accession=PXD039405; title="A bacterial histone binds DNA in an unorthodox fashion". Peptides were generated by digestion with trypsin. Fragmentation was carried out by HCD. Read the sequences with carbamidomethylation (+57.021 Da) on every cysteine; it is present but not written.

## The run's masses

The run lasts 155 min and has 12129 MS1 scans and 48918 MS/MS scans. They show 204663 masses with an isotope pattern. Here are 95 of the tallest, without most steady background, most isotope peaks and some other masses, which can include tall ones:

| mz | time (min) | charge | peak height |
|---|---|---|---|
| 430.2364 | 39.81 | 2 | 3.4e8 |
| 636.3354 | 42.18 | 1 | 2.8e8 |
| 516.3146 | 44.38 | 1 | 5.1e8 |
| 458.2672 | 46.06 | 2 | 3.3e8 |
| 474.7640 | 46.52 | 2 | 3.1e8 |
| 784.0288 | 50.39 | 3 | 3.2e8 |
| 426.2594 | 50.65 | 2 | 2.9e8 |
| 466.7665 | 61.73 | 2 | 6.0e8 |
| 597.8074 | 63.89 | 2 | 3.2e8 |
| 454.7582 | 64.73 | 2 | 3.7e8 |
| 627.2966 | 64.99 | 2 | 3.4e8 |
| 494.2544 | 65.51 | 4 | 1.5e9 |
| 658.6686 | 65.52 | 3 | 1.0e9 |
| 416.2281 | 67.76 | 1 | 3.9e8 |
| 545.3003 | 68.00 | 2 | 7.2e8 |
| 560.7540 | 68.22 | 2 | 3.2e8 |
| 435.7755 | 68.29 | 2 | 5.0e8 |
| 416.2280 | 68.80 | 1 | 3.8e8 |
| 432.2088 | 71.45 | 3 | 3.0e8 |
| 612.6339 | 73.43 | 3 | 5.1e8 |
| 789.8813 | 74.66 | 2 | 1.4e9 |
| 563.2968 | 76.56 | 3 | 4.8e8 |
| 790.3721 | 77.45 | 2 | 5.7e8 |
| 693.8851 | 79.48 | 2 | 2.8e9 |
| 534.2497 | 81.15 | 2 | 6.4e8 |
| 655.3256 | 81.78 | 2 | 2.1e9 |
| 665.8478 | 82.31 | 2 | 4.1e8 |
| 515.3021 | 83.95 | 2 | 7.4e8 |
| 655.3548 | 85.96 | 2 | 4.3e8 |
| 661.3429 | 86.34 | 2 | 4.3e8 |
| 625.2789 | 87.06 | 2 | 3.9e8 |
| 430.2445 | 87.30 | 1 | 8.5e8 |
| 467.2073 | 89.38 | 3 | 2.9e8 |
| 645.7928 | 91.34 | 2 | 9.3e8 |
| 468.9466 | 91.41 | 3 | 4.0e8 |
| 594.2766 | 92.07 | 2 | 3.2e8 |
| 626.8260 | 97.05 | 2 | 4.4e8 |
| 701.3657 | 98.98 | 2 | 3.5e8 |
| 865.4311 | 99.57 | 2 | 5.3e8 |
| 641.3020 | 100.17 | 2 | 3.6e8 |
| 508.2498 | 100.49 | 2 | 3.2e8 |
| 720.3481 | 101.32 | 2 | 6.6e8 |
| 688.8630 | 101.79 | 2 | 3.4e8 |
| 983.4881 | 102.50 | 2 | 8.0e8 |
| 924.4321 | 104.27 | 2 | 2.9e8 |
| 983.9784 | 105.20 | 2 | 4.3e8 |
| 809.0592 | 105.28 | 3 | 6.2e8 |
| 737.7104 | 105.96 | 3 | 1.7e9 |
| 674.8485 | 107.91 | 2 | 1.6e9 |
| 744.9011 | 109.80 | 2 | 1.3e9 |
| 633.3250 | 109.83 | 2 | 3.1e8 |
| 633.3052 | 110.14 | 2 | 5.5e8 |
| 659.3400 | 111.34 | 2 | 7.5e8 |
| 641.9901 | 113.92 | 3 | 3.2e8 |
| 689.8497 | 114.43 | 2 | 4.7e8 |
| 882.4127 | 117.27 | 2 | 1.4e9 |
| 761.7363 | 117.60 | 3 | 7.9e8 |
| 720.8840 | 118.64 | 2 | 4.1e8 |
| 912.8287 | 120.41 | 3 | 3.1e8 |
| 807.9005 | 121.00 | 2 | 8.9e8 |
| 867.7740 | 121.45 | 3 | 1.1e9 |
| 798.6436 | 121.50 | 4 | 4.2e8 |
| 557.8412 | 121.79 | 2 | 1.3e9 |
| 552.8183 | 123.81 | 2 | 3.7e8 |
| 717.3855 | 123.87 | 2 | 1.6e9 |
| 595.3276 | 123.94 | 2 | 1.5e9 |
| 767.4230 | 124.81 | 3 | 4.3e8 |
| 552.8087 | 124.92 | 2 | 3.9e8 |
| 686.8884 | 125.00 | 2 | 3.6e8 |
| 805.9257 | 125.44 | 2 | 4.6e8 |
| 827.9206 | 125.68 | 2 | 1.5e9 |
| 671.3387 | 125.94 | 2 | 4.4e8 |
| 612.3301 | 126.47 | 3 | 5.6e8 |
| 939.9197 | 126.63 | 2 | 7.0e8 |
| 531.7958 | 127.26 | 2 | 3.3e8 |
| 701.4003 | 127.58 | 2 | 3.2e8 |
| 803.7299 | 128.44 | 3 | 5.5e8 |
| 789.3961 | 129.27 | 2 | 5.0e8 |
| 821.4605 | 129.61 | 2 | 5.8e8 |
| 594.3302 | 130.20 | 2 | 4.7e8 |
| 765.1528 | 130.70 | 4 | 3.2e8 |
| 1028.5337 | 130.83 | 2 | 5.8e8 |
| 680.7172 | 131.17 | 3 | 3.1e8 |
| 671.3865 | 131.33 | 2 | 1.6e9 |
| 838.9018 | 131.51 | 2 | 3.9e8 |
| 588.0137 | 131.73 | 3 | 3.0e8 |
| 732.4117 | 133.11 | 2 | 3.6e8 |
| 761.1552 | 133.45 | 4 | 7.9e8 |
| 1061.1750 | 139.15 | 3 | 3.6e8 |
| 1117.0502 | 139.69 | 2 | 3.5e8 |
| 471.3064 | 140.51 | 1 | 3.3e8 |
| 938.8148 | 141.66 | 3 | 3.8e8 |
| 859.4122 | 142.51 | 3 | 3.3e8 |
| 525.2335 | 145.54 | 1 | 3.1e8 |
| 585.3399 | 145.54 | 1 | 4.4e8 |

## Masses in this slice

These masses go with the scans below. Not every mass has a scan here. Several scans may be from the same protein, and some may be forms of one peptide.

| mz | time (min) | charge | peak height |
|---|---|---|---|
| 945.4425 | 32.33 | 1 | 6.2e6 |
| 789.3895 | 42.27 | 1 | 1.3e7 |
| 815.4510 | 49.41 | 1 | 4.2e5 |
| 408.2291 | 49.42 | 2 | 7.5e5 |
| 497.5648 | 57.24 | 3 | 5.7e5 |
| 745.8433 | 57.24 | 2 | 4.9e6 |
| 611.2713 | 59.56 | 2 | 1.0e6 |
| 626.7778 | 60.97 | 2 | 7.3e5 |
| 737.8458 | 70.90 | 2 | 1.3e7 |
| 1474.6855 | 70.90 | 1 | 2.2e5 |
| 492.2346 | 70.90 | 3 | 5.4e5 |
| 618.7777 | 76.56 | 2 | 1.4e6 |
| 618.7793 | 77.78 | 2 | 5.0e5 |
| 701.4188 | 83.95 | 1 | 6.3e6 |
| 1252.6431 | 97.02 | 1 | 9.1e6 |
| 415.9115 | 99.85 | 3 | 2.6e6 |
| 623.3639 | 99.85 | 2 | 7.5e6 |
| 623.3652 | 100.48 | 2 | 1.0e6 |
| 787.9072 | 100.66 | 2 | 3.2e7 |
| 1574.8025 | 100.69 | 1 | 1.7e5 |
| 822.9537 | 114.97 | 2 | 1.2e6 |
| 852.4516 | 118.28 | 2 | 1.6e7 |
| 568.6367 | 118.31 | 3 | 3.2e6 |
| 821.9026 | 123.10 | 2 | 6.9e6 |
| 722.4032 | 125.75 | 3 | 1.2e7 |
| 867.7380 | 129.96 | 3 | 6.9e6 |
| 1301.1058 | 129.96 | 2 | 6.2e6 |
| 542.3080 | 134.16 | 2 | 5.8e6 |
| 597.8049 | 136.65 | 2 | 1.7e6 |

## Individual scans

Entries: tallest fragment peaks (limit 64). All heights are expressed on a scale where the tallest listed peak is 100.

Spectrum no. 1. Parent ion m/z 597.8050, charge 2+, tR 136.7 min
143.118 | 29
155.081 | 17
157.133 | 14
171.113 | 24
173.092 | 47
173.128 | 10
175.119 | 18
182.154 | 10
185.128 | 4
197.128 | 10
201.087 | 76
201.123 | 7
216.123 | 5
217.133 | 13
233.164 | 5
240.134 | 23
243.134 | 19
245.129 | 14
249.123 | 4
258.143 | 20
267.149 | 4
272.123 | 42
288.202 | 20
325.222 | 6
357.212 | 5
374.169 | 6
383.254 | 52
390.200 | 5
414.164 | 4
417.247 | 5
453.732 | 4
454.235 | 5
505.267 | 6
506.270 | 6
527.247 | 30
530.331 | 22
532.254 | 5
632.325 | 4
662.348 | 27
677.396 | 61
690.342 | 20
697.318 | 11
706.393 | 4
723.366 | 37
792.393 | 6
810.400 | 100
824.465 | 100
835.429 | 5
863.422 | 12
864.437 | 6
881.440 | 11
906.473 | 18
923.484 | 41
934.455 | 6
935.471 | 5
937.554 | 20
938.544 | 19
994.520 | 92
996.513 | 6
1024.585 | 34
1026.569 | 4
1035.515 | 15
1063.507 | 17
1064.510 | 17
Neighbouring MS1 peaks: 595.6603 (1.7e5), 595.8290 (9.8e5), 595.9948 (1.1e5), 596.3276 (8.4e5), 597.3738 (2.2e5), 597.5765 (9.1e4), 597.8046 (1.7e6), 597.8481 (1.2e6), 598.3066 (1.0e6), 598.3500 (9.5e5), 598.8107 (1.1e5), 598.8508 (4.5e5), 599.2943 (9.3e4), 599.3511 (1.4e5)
Peak assignments: none
Proposed peptide: not identified
A peptide near this m/z would explain some peaks: GLSLFFLELR/2 at m/z 597.85, with 171.11 b2 | 175.12 y1 | 258.14 b3 | 288.20 y2 | 417.25 y3 | 530.33 y4 | 677.40 y5 | 824.47 y6 | 937.55 y7 | 1024.59 y8

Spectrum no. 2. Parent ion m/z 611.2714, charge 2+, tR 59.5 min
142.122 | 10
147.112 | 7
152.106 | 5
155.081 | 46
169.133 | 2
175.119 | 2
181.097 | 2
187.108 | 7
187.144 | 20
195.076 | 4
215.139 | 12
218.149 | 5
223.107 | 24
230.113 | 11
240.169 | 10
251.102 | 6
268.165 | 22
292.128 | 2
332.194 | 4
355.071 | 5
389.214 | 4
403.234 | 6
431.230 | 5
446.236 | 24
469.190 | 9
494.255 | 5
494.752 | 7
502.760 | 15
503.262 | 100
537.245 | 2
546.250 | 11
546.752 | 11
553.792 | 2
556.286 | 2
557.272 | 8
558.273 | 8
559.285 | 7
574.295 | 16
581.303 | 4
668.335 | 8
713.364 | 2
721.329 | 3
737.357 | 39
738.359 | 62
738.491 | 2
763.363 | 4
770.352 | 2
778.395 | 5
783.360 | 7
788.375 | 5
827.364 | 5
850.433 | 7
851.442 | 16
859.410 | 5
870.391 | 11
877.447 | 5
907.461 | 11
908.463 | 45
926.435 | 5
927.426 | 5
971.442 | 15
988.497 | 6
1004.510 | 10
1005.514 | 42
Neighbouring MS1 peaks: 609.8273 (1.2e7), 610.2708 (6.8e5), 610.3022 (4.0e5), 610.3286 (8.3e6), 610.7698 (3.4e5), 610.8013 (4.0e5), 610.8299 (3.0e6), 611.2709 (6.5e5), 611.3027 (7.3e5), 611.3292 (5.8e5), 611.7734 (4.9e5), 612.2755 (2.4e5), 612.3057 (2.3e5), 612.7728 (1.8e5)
Peak assignments: 175.12 y1 +R | 581.30 y5 | 668.34 y6 +S | 783.36 y7 +D | 870.39 y8 +S | 971.44 y9 +T | 251.10 b2 +SY | 223.11 a2
Proposed peptide: SYTSDSTSAFR (prob. 85%)

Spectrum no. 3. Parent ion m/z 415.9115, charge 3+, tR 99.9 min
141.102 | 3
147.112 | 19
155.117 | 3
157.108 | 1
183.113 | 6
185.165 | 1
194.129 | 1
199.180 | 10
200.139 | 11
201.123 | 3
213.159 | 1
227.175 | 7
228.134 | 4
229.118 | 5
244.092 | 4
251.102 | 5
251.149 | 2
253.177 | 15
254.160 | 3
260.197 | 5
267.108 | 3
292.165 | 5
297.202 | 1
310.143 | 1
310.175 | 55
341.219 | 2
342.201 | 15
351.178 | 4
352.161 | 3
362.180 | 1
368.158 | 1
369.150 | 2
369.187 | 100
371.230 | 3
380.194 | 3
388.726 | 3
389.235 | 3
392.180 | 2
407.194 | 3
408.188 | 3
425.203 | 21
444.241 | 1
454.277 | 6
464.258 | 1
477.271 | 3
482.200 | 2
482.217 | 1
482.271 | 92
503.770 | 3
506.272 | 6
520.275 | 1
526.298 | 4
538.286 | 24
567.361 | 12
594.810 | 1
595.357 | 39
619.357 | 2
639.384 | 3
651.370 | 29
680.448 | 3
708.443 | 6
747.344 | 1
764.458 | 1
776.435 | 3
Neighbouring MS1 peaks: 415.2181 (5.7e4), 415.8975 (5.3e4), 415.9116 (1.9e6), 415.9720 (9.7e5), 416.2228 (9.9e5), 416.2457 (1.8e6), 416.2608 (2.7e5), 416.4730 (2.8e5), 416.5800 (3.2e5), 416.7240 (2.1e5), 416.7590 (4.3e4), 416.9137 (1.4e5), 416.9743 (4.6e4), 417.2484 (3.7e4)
Peak assignments: 147.11 y1 +K | 310.18 y2 +Y | 425.20 y3 +D | 538.29 y4 +L | 651.37 y5 +L | 764.46 y6 +I | 254.16 b2 +RP | 369.19 b3 +D | 482.27 b4 +L | 595.36 b5 +I | 708.44 b6 +L | 292.17 y2-H2O | 407.19 y3-H2O | 520.28 y4-H2O | 351.18 b3-H2O | 352.16 b3-NH3 | 464.26 b4-H2O | 454.28 a4 | 567.36 a5 | 680.45 a6 | 199.18 internal LI-CO | 201.12 internal DL-CO | 227.18 internal LI | 229.12 internal DL | 342.20 internal DLI | 392.18 internal LDY
Proposed peptide: RPDLILLDYK (prob. 99%)
Likely co-fragmented peptide: NLLDQATEHLHELK/4 at m/z 415.97, with 228.13 b2 | 260.20 y2 | 341.22 b3 | 526.30 y4 | 639.38 y5 | 776.44 y6

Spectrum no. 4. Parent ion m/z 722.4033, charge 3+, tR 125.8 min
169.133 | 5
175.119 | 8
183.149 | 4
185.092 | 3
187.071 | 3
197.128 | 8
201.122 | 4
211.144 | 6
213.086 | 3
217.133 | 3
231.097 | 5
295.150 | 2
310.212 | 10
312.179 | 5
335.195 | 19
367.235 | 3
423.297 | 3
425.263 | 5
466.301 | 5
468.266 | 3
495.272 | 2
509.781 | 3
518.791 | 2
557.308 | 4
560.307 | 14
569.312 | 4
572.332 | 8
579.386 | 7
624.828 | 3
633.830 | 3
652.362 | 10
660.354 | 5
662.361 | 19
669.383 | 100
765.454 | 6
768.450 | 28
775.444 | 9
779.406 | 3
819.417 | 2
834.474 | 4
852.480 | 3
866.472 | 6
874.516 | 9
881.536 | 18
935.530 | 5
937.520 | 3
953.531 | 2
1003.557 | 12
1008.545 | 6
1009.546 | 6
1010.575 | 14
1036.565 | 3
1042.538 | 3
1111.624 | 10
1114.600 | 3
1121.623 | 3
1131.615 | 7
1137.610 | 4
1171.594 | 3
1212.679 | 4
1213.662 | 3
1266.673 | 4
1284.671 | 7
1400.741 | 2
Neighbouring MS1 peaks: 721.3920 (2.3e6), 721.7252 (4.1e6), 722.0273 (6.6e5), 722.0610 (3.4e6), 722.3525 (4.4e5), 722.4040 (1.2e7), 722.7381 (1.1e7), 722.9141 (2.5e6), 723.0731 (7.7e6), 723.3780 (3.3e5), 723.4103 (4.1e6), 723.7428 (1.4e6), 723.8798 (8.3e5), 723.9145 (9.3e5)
Peak assignments: 175.12 y1 +R | 312.18 y2 +H | 425.26 y3 +L | 572.33 y4 +F | 669.38 y5 +P | 335.20 y5(2+) | 768.45 y6 +V | 881.54 y7 +I | 1010.58 y8 +E | 1111.62 y9 +T | 1212.68 y10 +T | 1400.74 y12 +ST | 211.14 b2 +IP | 310.21 b3 +V | 423.30 b4 +I | 579.39 b6 +GV | 765.45 b8 +GE | 852.48 b9 +S | 953.53 b10 +T | 1284.67 b13 +TTE | 295.15 y2-NH3 | 652.36 y5-NH3 | 834.47 b9-H2O | 935.53 b10-H2O | 1036.57 b11-H2O | 1137.61 b12-H2O | 183.15 a2 | 169.13 internal PV-CO | 187.07 internal GE | 197.13 internal PV | 213.09 internal TE-H2O | 231.10 internal TE | 367.24 internal PVIG | 466.30 internal PVIGV | 495.27 internal PFLH
Proposed peptide: IPVIGVGESTTTEIVPFLHR (prob. 99%)

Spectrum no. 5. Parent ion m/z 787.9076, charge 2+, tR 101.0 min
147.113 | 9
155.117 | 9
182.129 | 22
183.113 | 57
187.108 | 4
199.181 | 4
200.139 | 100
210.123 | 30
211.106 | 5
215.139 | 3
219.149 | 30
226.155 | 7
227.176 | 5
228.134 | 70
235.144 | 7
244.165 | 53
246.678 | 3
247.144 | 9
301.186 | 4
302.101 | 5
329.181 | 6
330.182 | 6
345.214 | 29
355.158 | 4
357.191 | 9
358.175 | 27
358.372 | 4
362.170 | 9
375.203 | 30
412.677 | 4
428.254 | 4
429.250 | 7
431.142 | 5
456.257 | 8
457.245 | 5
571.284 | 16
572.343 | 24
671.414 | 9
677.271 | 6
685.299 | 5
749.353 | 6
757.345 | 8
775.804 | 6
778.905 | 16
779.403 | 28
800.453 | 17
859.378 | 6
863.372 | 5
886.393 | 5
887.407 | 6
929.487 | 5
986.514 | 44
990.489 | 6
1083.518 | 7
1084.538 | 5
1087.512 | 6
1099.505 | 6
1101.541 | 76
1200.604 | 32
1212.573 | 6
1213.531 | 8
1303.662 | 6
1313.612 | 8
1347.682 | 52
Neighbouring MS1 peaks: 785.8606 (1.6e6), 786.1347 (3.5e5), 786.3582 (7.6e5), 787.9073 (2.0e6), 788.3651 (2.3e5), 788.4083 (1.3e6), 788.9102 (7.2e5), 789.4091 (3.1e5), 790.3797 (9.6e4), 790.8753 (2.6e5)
Peak assignments: 147.11 y1 +K | 244.17 y2 +P | 345.21 y3 +T | 572.34 y5 +NL | 671.41 y6 +V | 800.45 y7 +E | 929.49 y8 +E | 986.51 y9 +G | 1101.54 y10 +D | 1200.60 y11 +V | 1347.68 y12 +F | 228.13 b2 +QV | 375.20 b3 +F | 226.16 y2-H2O | 210.12 b2-H2O | 211.11 b2-NH3 | 357.19 b3-H2O | 358.18 b3-NH3 | 456.26 b4-H2O | 457.25 b4-NH3 | 571.28 b5-H2O | 757.35 b7-H2O | 886.39 b8-H2O | 1099.51 b10-H2O | 200.14 a2 | 778.91 prec-H2O(2+) | 215.14 internal LT | 219.15 internal VF-CO | 247.14 internal VF | 329.18 internal NLT | 362.17 internal FVD | 431.14 internal DGEE | 779.40 prec-H2O(2+) iso1
Proposed peptide: QVFVDGEEVNLTPK (prob. 99%)

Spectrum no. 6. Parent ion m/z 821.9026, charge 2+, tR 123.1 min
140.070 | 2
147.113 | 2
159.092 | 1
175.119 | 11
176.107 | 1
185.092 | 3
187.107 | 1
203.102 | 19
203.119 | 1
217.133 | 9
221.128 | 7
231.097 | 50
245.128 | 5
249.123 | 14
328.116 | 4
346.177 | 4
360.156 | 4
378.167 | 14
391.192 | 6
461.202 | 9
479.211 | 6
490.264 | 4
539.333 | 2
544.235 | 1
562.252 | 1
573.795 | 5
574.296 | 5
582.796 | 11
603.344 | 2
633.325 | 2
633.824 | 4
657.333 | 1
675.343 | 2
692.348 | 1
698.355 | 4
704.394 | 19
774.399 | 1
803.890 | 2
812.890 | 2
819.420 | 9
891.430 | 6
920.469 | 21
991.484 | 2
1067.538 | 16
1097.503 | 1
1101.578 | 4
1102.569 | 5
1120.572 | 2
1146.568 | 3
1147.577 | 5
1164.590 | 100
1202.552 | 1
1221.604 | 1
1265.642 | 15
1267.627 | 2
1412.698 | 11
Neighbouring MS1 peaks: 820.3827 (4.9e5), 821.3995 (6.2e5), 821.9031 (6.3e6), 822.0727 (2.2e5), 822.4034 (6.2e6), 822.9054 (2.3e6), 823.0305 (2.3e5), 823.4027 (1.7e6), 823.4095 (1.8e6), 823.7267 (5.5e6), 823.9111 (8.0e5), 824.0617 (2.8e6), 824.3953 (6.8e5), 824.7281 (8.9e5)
Peak assignments: 175.12 y1 +R | 391.19 y3 +TD | 490.26 y4 +V | 603.34 y5 +L | 704.39 y6 +T | 819.42 y7 +D | 920.47 y8 +T | 1067.54 y9 +F | 1164.59 y10 +P | 582.80 y10(2+) | 1265.64 y11 +T | 633.33 y11(2+) | 1412.70 y12 +F | 231.10 b2 +TE | 378.17 b3 +F | 479.21 b4 +T | 1146.57 y10-H2O | 1147.58 y10-NH3 | 573.80 y10-H2O(2+) | 360.16 b3-H2O | 461.20 b4-H2O | 203.10 a2 | 812.89 prec-H2O(2+) | 217.13 internal PF-CO | 221.13 internal FT-CO | 245.13 internal PF | 249.12 internal FT | 346.18 internal FTP | 562.25 internal PFTDT | 574.30 y10-H2O(2+) iso1
Proposed peptide: TEFTPFTDTLVTDR (prob. 99%)

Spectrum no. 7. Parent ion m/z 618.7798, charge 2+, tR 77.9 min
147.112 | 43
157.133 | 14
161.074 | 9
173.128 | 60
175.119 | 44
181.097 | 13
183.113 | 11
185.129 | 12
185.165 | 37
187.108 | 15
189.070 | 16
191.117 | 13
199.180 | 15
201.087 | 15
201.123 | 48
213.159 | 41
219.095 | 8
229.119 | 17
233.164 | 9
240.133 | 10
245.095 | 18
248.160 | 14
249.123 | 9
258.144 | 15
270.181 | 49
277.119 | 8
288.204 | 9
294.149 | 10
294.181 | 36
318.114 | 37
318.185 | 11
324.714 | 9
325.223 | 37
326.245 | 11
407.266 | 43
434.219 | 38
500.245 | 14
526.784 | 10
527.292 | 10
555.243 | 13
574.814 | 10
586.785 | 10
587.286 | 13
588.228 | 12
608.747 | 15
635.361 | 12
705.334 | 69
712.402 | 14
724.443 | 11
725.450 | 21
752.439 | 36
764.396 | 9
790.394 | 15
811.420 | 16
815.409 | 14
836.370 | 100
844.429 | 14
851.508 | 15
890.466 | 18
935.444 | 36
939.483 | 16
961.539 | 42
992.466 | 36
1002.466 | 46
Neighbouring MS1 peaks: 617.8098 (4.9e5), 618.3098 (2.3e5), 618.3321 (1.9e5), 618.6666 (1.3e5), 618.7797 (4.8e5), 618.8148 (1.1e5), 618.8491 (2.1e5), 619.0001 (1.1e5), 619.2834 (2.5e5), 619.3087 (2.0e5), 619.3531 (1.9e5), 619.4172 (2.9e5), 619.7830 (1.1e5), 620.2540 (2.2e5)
Peak assignments: 175.12 y1 +R | 434.22 y3 +VC | 705.33 y6 +GVD | 836.37 y7 +M | 935.44 y8 +V | 992.47 y9 +G | 245.10 b2 +M[+15.9949]P | 181.10 b2-CH4SO | 586.79 prec-CH4SO(2+) | 587.29 prec-CH4SO(2+) iso1
Proposed peptide: M[+15.9949]PGVMGVDVCR (prob. 99%)

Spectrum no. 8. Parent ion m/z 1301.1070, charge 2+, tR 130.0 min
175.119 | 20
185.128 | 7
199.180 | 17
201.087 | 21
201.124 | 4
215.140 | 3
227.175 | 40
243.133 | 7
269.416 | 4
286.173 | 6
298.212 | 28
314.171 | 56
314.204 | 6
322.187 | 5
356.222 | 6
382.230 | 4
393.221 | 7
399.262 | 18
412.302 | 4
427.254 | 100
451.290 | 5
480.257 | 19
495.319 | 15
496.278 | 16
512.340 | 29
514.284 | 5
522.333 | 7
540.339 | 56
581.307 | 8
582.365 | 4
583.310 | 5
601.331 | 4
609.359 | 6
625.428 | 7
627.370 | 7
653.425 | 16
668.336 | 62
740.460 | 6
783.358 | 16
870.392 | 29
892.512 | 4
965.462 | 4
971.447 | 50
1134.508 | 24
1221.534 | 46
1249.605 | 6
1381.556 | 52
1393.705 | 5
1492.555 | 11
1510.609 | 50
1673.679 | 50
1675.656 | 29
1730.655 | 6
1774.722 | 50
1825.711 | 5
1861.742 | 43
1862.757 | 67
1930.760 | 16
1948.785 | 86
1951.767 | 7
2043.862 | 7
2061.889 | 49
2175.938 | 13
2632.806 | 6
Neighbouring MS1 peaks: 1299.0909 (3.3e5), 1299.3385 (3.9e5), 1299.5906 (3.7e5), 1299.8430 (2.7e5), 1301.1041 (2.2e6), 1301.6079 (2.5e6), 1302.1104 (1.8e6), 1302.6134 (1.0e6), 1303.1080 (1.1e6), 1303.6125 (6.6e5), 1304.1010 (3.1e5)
Compared with scan 2, this peptide measures about 1379.67 Da heavier. Recurring here: that scan's y1, y5, y6, y7, y8 and y9.
Peak assignments: 175.12 y1 +R | 322.19 y2 +F | 393.22 y3 +A | 480.26 y4 +S | 581.31 y5 +T | 668.34 y6 +S | 783.36 y7 +D | 870.39 y8 +S | 971.45 y9 +T | 1134.51 y10 +Y | 1221.53 y11 +S | 1381.56 y12 +C | 1510.61 y13 +E | 1673.68 y14 +Y | 1774.72 y15 +T | 1861.74 y16 +S | 1948.79 y17 +S | 2061.89 y18 +L | 227.18 b2 +LL | 298.21 b3 +A | 427.25 b4 +E | 540.34 b5 +I | 653.43 b6 +L | 740.46 b7 +S | 1930.76 y17-H2O | 2043.86 y18-H2O | 522.33 b5-H2O | 199.18 a2 | 399.26 a4 | 625.43 a6 | 185.13 internal LA | 201.09 internal AE | 201.12 internal LS | 215.14 internal EI-CO | 243.13 internal EI | 314.17 internal LAE | 1862.76 y16 iso1
Proposed peptide: LLAEILSSTYECSYTSDSTSAFR (prob. 99%)

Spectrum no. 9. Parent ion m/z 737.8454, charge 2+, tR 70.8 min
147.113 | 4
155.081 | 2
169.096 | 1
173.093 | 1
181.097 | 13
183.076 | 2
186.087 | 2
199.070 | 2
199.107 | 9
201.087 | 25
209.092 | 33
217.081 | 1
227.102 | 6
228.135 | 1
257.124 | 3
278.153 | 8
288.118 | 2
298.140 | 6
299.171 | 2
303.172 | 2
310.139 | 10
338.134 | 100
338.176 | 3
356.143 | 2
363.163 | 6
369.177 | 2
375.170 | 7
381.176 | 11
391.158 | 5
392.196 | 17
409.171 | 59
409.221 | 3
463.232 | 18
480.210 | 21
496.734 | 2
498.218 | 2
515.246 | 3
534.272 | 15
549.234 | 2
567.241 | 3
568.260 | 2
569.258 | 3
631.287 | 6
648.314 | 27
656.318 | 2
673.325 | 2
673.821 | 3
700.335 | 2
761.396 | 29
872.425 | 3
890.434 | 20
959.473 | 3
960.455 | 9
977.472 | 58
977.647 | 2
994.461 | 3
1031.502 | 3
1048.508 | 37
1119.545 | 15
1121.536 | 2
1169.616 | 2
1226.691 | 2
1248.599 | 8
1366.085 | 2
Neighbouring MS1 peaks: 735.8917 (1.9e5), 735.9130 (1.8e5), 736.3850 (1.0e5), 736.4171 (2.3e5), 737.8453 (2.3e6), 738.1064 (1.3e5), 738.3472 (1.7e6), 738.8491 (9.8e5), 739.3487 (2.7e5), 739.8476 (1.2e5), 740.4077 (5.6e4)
Peak assignments: 147.11 y1 +K | 278.15 y2 +M | 392.20 y3 +N | 463.23 y4 +A | 534.27 y5 +A | 648.31 y6 +N | 761.40 y7 +L | 890.43 y8 +E | 977.47 y9 +S | 1048.51 y10 +A | 1119.55 y11 +A | 1248.60 y12 +E | 673.33 y13(2+) +P | 227.10 b2 +EP | 356.14 b3 +E | 498.22 b5 +AA | 375.17 y3-NH3 | 631.29 y6-NH3 | 872.43 y8-H2O | 209.09 b2-H2O | 338.13 b3-H2O | 409.17 b4-H2O | 480.21 b5-H2O | 567.24 b6-H2O | 199.11 a2 | 173.09 internal EA-CO | 183.08 internal EA-H2O | 186.09 internal NA | 199.07 internal SE-H2O | 201.09 internal EA | 217.08 internal SE | 228.14 internal LN | 257.12 internal NAA | 288.12 internal ASE | 298.14 internal PEA | 299.17 internal LNA | 369.18 internal PEAA | 673.82 y13(2+) iso1
Proposed peptide: EPEAASELNAANMK (prob. 99%)

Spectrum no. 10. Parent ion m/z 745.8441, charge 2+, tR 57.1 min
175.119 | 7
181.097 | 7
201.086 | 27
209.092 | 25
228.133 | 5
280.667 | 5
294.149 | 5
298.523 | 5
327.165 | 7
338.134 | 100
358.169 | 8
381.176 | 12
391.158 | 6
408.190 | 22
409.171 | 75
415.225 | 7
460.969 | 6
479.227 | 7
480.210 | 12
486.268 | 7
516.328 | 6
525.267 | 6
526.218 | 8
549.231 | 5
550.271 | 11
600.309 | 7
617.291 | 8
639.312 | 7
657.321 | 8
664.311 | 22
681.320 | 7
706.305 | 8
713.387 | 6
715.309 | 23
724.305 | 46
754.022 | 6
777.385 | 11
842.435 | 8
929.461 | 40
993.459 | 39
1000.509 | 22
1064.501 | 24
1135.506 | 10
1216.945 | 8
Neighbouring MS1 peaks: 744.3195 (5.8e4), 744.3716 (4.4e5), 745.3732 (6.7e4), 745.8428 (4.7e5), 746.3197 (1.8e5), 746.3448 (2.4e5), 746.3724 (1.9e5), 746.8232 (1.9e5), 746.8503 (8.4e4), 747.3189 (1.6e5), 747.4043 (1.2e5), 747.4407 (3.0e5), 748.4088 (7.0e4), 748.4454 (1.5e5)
Compared with scan 9, this peptide measures about 16.00 Da heavier. Shifted by that mass: scan 9's y2 to 294.15, y3 to 408.19, y4 to 479.23, y5 to 550.27, y6 to 664.31.
Peak assignments: 294.15 y2 +M[+15.9949]K | 408.19 y3 +N | 479.23 y4 +A | 550.27 y5 +A | 664.31 y6 +N | 777.39 y7 +L | 993.46 y9 +SE | 1064.50 y10 +A | 681.32 y13(2+) +PEA | 391.16 y3-NH3 | 486.27 y5-CH4SO | 600.31 y6-CH4SO | 842.44 y8-CH4SO | 929.46 y9-CH4SO | 1000.51 y10-CH4SO | 209.09 b2-H2O | 338.13 b3-H2O | 409.17 b4-H2O | 480.21 b5-H2O | 201.09 internal EA | 228.13 internal LN
Proposed peptide: EPEAASELNAANM[+15.9949]K (prob. 99%)

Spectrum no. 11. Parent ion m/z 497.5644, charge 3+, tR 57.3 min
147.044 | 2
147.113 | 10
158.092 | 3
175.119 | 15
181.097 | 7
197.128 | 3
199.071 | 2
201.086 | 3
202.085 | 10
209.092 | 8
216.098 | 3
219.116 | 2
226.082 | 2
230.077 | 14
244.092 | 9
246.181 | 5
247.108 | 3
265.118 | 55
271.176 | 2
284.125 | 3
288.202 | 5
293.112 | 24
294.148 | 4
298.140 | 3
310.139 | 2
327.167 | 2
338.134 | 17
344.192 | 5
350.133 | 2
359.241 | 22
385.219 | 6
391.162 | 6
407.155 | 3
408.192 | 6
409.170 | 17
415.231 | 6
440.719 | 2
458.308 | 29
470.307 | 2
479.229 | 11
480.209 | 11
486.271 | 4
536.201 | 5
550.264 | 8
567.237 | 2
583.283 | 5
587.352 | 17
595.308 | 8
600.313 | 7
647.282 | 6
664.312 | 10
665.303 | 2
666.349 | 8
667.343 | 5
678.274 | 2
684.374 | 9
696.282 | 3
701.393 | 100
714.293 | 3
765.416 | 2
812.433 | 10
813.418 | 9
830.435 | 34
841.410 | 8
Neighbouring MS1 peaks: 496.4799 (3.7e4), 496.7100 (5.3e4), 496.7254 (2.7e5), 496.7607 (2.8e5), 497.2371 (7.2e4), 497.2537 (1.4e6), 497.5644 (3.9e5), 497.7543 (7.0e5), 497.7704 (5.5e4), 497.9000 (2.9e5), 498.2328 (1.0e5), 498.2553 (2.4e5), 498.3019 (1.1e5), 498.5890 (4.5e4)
The same neutral mass as scan 10, in a different charge state and at about the same time. The peaks in common include scan 10's y2, y3, y4, y5 and y6.
Peak assignments: 147.11 y1 +K | 294.15 y2 +M[+15.9949] | 408.19 y3 +N | 479.23 y4 +A | 550.26 y5 +A | 664.31 y6 +N | 714.29 b7 | 344.19 y3-CH4SO | 391.16 y3-NH3 | 415.23 y4-CH4SO | 486.27 y5-CH4SO | 600.31 y6-CH4SO | 647.28 y6-NH3 | 209.09 b2-H2O | 338.13 b3-H2O | 409.17 b4-H2O | 480.21 b5-H2O | 567.24 b6-H2O | 696.28 b7-H2O
Proposed peptide: EPEAASELNAANM[+15.9949]K (prob. 99%)

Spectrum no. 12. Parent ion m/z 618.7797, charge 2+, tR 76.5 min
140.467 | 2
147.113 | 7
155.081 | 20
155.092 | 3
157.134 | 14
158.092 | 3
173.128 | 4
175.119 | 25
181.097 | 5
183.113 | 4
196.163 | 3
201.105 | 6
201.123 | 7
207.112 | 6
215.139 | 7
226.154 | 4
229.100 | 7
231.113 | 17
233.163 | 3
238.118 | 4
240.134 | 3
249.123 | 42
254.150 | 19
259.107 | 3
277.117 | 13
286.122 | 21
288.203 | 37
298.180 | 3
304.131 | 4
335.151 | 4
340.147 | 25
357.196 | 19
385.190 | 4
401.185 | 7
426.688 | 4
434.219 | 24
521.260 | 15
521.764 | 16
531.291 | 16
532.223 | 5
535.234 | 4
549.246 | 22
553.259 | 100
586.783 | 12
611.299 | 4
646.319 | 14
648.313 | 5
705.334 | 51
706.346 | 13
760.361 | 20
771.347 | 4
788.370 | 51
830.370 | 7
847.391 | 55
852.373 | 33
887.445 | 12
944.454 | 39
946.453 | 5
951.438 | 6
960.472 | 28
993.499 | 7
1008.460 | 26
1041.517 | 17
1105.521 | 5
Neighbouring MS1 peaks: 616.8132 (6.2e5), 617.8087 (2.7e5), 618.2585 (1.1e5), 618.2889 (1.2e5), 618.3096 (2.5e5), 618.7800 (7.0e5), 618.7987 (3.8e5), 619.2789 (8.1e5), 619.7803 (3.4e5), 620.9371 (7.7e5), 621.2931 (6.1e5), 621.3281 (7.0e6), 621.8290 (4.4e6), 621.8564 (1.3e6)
Same precursor as scan 7. A modification may sit on another residue here, which would move the fragments between the two sites. The peaks in common include scan 7's y1, y3 and y6.
Peak assignments: 175.12 y1 +R | 335.15 y2 +C | 434.22 y3 +V | 549.25 y4 +D | 648.31 y5 +V | 705.33 y6 +G | 852.37 y7 +M[+15.9949] | 426.69 y7(2+) | 951.44 y8 +V | 1008.46 y9 +G | 1105.52 y10 +P | 553.26 y10(2+) | 229.10 b2 +MP | 286.12 b3 +G | 385.19 b4 +V | 532.22 b5 +M[+15.9949] | 158.09 y1-NH3 | 788.37 y7-CH4SO | 887.45 y8-CH4SO | 1041.52 y10-CH4SO | 521.26 y10-CH4SO(2+) | 201.11 a2 | 357.20 a4 | 586.78 prec-CH4SO(2+) | 254.15 internal PGV | 304.13 internal GVM[+15.9949] | 401.19 internal PGVM[+15.9949] | 521.76 y10-CH4SO(2+) iso1
Proposed peptide: MPGVM[+15.9949]GVDVCR (prob. 99%)
Likely co-fragmented peptide: EFLSNDQDIR/2 at m/z 618.80, with 277.12 b2 | 288.20 y2 | 531.29 y4 | 646.32 y5 | 760.36 y6 | 847.39 y7 | 960.47 y8

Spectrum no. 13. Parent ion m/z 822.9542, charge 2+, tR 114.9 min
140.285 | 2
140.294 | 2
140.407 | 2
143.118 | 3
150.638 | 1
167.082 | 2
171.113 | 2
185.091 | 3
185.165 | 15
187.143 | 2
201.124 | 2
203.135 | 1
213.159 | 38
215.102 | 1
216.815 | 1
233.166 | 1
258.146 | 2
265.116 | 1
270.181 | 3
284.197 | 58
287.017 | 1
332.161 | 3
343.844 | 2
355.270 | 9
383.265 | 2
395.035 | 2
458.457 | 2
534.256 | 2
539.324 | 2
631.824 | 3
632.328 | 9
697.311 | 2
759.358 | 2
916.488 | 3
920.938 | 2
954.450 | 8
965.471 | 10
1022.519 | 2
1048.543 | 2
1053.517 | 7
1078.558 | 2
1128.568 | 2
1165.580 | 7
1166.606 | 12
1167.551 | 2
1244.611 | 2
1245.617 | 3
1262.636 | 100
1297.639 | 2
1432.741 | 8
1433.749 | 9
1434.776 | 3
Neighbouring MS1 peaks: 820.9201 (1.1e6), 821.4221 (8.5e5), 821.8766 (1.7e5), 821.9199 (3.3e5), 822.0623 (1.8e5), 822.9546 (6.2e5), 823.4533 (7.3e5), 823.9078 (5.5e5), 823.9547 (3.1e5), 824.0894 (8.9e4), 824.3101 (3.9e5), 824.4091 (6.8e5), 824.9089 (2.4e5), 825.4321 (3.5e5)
Peak assignments: 965.47 y8 | 1078.56 y9 +L | 1165.58 y10 +S | 1262.64 y11 +P | 631.82 y11(2+) | 1432.74 y13 +AV | 213.16 b2 +IV | 284.20 b3 +A | 383.27 b4 +V | 1244.61 y11-H2O | 1245.62 y11-NH3 | 185.17 a2 | 355.27 a4 | 143.12 internal VA-CO | 167.08 internal PS-H2O | 171.11 internal VA | 185.09 internal PS | 201.12 internal SL | 258.15 internal SLG | 270.18 internal VAV | 1433.75 y13 iso1
Proposed peptide: IVAVPSLGYRLEAQE (prob. 90%)
Likely co-fragmented peptide: FTTMIVGSLYGESNK/2 at m/z 823.91, with 697.31 y6 | 954.45 y9 | 1053.52 y10 | 1166.61 y11 | 1297.64 y12

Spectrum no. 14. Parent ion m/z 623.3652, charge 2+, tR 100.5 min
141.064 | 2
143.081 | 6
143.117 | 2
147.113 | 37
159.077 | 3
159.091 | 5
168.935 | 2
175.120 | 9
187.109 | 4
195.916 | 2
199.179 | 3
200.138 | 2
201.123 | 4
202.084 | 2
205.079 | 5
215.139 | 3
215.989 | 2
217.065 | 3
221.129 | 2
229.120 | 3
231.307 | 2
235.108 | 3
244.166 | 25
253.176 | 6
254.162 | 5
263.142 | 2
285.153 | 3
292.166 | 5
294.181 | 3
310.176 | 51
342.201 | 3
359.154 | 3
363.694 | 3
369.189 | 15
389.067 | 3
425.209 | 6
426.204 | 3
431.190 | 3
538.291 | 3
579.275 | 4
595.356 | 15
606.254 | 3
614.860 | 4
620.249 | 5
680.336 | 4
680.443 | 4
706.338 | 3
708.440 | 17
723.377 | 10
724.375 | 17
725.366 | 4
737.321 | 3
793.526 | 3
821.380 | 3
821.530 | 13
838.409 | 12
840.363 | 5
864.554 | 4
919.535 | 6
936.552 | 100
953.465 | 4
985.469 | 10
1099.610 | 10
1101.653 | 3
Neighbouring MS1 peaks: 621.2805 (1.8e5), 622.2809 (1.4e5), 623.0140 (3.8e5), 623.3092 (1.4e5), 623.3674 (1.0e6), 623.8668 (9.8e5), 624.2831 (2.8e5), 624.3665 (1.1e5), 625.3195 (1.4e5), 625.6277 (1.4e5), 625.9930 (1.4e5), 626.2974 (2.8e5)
Same neutral mass as scan 3, in a different charge state. Recurring here: scan 3's b2, b3, b5, b6, y1, y2 and y4.
Peak assignments: 147.11 y1 +K | 310.18 y2 +Y | 538.29 y4 +LD | 254.16 b2 +RP | 369.19 b3 +D | 595.36 b5 +LI | 708.44 b6 +L | 821.53 b7 +L | 936.55 b8 +D | 1099.61 b9 +Y | 292.17 y2-H2O | 680.44 a6 | 793.53 a7 | 201.12 internal DL-CO | 229.12 internal DL | 342.20 internal DLI
Proposed peptide: RPDLILLDYK (prob. 99%)

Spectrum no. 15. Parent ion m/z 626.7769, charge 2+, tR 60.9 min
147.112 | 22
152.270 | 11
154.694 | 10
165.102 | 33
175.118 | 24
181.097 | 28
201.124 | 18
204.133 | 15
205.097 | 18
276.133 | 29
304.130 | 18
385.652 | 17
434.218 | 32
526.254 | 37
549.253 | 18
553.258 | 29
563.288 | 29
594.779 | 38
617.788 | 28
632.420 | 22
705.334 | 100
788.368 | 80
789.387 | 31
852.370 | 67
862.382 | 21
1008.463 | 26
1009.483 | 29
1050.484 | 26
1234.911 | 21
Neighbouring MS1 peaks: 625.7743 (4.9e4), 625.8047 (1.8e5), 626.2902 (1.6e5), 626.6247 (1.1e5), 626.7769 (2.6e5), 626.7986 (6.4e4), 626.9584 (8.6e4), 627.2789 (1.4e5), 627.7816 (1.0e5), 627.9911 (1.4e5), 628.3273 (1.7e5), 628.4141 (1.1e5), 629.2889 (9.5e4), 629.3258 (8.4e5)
Relative to scan 7, the neutral mass is about 15.99 Da heavier. The peaks in common include that scan's y1, y3 and y6. Moved by the same mass: scan 7's y7 to 852.37, y9 to 1008.46.
Peak assignments: 175.12 y1 +R | 434.22 y3 +VC | 705.33 y6 +GVD | 852.37 y7 +M[+15.9949] | 1008.46 y9 +GV | 553.26 y10(2+) +P | 788.37 y7-CH4SO | 181.10 b2-CH4SO | 594.78 prec-CH4SO(2+) | 304.13 internal GVM[+15.9949]
Proposed peptide: M[+15.9949]PGVM[+15.9949]GVDVCR (prob. 99%)

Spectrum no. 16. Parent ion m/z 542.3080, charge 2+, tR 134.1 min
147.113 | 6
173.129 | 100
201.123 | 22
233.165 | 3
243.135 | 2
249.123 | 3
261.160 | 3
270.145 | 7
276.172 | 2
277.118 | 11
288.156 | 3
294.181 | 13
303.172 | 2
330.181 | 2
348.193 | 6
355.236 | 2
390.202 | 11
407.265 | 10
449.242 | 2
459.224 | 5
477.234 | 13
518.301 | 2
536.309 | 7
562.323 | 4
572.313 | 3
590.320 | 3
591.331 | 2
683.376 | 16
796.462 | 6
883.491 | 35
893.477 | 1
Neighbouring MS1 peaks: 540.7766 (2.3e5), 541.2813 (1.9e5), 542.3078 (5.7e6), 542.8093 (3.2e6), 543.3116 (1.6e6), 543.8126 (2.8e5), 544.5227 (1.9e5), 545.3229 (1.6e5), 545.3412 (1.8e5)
Peak assignments: 147.11 y1 +K | 294.18 y2 +F | 407.27 y3 +L | 536.31 y4 +E | 683.38 y5 +F | 796.46 y6 +L | 883.49 y7 +S | 201.12 b2 +SL | 288.16 b3 +S | 276.17 y2-H2O | 518.30 y4-H2O | 270.15 b3-H2O | 173.13 a2 | 233.17 internal LF-CO | 243.14 internal EL | 249.12 internal FE-CO | 261.16 internal LF | 277.12 internal FE | 330.18 internal SLF-H2O | 348.19 internal SLF | 390.20 internal LFE | 477.23 internal SLFE
Proposed peptide: SLSLFELFK (prob. 99%)

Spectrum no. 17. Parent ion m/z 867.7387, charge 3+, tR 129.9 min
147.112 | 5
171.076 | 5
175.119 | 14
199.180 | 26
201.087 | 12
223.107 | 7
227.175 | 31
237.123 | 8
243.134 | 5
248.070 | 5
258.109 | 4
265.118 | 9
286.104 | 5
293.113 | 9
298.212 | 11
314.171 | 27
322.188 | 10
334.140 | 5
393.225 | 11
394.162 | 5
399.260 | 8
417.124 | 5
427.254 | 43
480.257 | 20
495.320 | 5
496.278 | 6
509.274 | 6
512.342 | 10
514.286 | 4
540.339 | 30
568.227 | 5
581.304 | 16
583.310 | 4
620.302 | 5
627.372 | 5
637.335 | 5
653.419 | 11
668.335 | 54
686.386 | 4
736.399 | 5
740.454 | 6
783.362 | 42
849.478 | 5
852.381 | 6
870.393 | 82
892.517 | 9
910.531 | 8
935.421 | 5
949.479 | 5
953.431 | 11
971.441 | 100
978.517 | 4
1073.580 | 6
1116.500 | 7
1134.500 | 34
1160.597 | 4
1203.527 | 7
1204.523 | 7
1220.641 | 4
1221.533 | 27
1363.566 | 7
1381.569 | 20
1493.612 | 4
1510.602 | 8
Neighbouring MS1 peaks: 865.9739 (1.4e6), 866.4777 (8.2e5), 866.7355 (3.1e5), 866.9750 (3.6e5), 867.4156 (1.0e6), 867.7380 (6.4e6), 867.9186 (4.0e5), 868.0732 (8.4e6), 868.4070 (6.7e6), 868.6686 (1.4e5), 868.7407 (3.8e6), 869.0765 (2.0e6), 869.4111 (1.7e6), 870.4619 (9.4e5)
The same neutral mass as scan 8, at another charge and at about the same time. Recurring here: that scan's y6, y7, y8, y9, y10, y11, y12 and y13.
Peak assignments: 175.12 y1 +R | 322.19 y2 +F | 393.23 y3 +A | 480.26 y4 +S | 581.30 y5 +T | 668.34 y6 +S | 783.36 y7 +D | 870.39 y8 +S | 971.44 y9 +T | 1134.50 y10 +Y | 1221.53 y11 +S | 1381.57 y12 +C | 1510.60 y13 +E | 227.18 b2 +LL | 298.21 b3 +A | 427.25 b4 +E | 540.34 b5 +I | 653.42 b6 +L | 740.45 b7 +S | 1220.64 b11 | 852.38 y8-H2O | 953.43 y9-H2O | 1116.50 y10-H2O | 1203.53 y11-H2O | 1363.57 y12-H2O | 910.53 b9-H2O | 1073.58 b10-H2O | 199.18 a2 | 399.26 a4 | 512.34 a5 | 201.09 internal AE | 237.12 internal TY-CO | 243.13 internal EI | 248.07 internal CS | 265.12 internal TY | 293.11 internal YE | 314.17 internal LAE | 394.16 internal TYE | 1204.52 y11-H2O iso1
Proposed peptide: LLAEILSSTYECSYTSDSTSAFR (prob. 99%)

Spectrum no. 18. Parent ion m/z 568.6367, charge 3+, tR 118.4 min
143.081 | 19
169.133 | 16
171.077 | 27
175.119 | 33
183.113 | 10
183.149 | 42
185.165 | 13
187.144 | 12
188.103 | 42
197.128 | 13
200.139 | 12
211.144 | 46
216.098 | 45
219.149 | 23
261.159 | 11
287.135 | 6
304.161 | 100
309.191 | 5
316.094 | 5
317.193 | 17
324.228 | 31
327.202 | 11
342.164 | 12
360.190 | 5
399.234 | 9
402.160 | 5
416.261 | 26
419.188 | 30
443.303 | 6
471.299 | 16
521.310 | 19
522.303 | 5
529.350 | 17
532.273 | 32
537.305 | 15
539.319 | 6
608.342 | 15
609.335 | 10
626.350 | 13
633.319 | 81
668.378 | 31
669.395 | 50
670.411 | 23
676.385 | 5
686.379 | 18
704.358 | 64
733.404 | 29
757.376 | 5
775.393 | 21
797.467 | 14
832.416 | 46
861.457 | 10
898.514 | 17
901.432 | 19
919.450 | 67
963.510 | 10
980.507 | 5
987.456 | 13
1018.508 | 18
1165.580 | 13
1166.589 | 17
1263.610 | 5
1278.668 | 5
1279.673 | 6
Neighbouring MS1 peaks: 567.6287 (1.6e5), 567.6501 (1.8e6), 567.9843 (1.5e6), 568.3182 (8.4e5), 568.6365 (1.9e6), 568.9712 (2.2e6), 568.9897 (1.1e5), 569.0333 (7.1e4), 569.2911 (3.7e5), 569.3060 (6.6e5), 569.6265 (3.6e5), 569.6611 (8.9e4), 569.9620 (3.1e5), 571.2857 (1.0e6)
Peak assignments: 175.12 y1 +R | 304.16 y2 +E | 419.19 y3 +D | 532.27 y4 +I | 633.32 y5 +T | 704.36 y6 +A | 775.39 y7 +A | 832.42 y8 +G | 919.45 y9 +S | 1018.51 y10 +V | 1165.58 y11 +F | 1278.67 y12 +I | 216.10 b2 +NT | 539.32 b5 +PII | 287.14 y2-NH3 | 402.16 y3-NH3 | 757.38 y7-H2O | 901.43 y9-H2O | 521.31 b5-H2O | 668.38 b6-H2O | 188.10 a2 | 143.08 internal AA | 183.15 internal PI-CO | 211.14 internal PI | 261.16 internal IF | 324.23 internal PII | 471.30 internal PIIF | 1166.59 y11 iso1 | 1279.67 y12 iso1
Proposed peptide: NTPIIFVSGAATIDER (prob. 99%)
Likely co-fragmented peptide: QVVIDAITQGM[+15.9949]LVAAR/3 at m/z 567.65, with 317.19 y3 | 327.20 b3 | 416.26 y4 | 626.35 b6 | 676.39 y6 | 733.40 y7 | 861.46 y8

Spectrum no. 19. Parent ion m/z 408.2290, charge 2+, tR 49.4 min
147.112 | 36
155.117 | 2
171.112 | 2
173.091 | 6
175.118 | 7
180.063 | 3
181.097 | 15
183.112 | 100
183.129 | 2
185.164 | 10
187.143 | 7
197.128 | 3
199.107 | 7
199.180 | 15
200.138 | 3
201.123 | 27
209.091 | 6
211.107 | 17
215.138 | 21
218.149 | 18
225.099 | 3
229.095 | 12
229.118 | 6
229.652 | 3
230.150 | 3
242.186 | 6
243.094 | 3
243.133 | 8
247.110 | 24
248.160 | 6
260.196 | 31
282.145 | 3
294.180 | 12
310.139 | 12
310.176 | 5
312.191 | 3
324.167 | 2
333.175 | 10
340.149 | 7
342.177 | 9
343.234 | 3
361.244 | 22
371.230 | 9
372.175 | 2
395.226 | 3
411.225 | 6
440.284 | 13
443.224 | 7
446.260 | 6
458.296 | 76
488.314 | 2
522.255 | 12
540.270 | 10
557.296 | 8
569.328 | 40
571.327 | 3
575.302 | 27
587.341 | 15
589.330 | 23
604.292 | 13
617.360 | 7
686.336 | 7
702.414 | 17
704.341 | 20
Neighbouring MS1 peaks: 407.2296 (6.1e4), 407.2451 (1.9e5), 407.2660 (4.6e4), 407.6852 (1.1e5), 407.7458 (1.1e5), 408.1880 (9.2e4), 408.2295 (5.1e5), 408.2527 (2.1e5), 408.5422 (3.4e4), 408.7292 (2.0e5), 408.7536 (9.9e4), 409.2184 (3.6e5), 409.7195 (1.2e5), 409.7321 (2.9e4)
Peak assignments: 147.11 y1 +K | 260.20 y2 +L | 361.24 y3 +T | 458.30 y4 +P | 229.65 y4(2+) | 587.34 y5 +E | 229.12 b2 +EV | 242.19 y2-H2O | 343.23 y3-H2O | 440.28 y4-H2O | 569.33 y5-H2O | 211.11 b2-H2O | 340.15 b3-H2O | 201.12 a2 | 294.18 internal PTL-H2O | 312.19 internal PTL
Proposed peptide: EVEPTLK (prob. 99%)
Likely co-fragmented peptide: LEELDAK/2 at m/z 409.22, with 218.15 y2 | 243.13 b2 | 333.18 y3 | 372.18 b3 | 446.26 y4 | 575.30 y5 | 704.34 y6

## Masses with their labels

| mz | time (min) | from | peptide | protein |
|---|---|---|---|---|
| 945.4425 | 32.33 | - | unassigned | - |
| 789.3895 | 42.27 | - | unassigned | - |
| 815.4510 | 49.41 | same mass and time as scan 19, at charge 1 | EVEPTLK | prnA |
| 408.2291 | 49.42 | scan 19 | EVEPTLK | prnA |
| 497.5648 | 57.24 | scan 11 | EPEAASELNAANM[+15.9949]K | Two-component response regulator (Q6MR66) |
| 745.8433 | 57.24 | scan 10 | EPEAASELNAANM[+15.9949]K | Two-component response regulator (Q6MR66) |
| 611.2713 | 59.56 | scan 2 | SYTSDSTSAFR | Two-component response regulator (Q6MR66) |
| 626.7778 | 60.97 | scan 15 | M[+15.9949]PGVM[+15.9949]GVDVCR | Two-component response regulator (Q6MR66) |
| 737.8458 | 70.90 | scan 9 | EPEAASELNAANMK | Two-component response regulator (Q6MR66) |
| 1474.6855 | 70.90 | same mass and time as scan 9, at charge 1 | EPEAASELNAANMK | Two-component response regulator (Q6MR66) |
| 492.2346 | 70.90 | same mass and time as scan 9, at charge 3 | EPEAASELNAANMK | Two-component response regulator (Q6MR66) |
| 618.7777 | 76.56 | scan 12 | MPGVM[+15.9949]GVDVCR | Two-component response regulator (Q6MR66) |
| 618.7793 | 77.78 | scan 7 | M[+15.9949]PGVMGVDVCR | Two-component response regulator (Q6MR66) |
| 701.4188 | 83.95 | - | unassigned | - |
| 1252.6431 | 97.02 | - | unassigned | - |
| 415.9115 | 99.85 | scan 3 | RPDLILLDYK | Two-component response regulator (Q6MR66) |
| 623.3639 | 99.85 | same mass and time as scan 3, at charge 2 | RPDLILLDYK | Two-component response regulator (Q6MR66) |
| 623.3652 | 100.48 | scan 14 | RPDLILLDYK | Two-component response regulator (Q6MR66) |
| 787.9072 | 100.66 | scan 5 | QVFVDGEEVNLTPK | Two-component response regulator (Q6MR66) |
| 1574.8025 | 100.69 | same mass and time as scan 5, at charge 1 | QVFVDGEEVNLTPK | Two-component response regulator (Q6MR66) |
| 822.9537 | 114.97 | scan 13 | IVAVPSLGYRLEAQE | Two-component response regulator (Q6MR66) |
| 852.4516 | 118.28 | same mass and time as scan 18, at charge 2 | NTPIIFVSGAATIDER | Two-component response regulator (Q6MR66) |
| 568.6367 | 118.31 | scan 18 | NTPIIFVSGAATIDER | Two-component response regulator (Q6MR66) |
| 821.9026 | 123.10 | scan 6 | TEFTPFTDTLVTDR | prnA |
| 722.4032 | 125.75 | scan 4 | IPVIGVGESTTTEIVPFLHR | prnA |
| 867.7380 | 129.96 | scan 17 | LLAEILSSTYECSYTSDSTSAFR | Two-component response regulator (Q6MR66) |
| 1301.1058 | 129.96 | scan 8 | LLAEILSSTYECSYTSDSTSAFR | Two-component response regulator (Q6MR66) |
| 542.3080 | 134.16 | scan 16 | SLSLFELFK | prnA |
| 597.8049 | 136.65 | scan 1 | unassigned | - |

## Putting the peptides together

- Scans 2, 3, 5, 7, 8, 9, 10, 11, 12, 13, 14, 15, 17 and 18: 8 peptides of Two-component response regulator (Bd0233, Q6MR66). These scans cover residues 44-66, 72-92, 102-117, 150-163, 170-183 and 237-251 of its 251 residues.
- Scans 4, 6, 16 and 19: 4 peptides of Tryptophan halogenase (prnA, Q6MN71). These scans cover residues 63-82, 94-100, 241-254 and 499-507 of its 533 residues.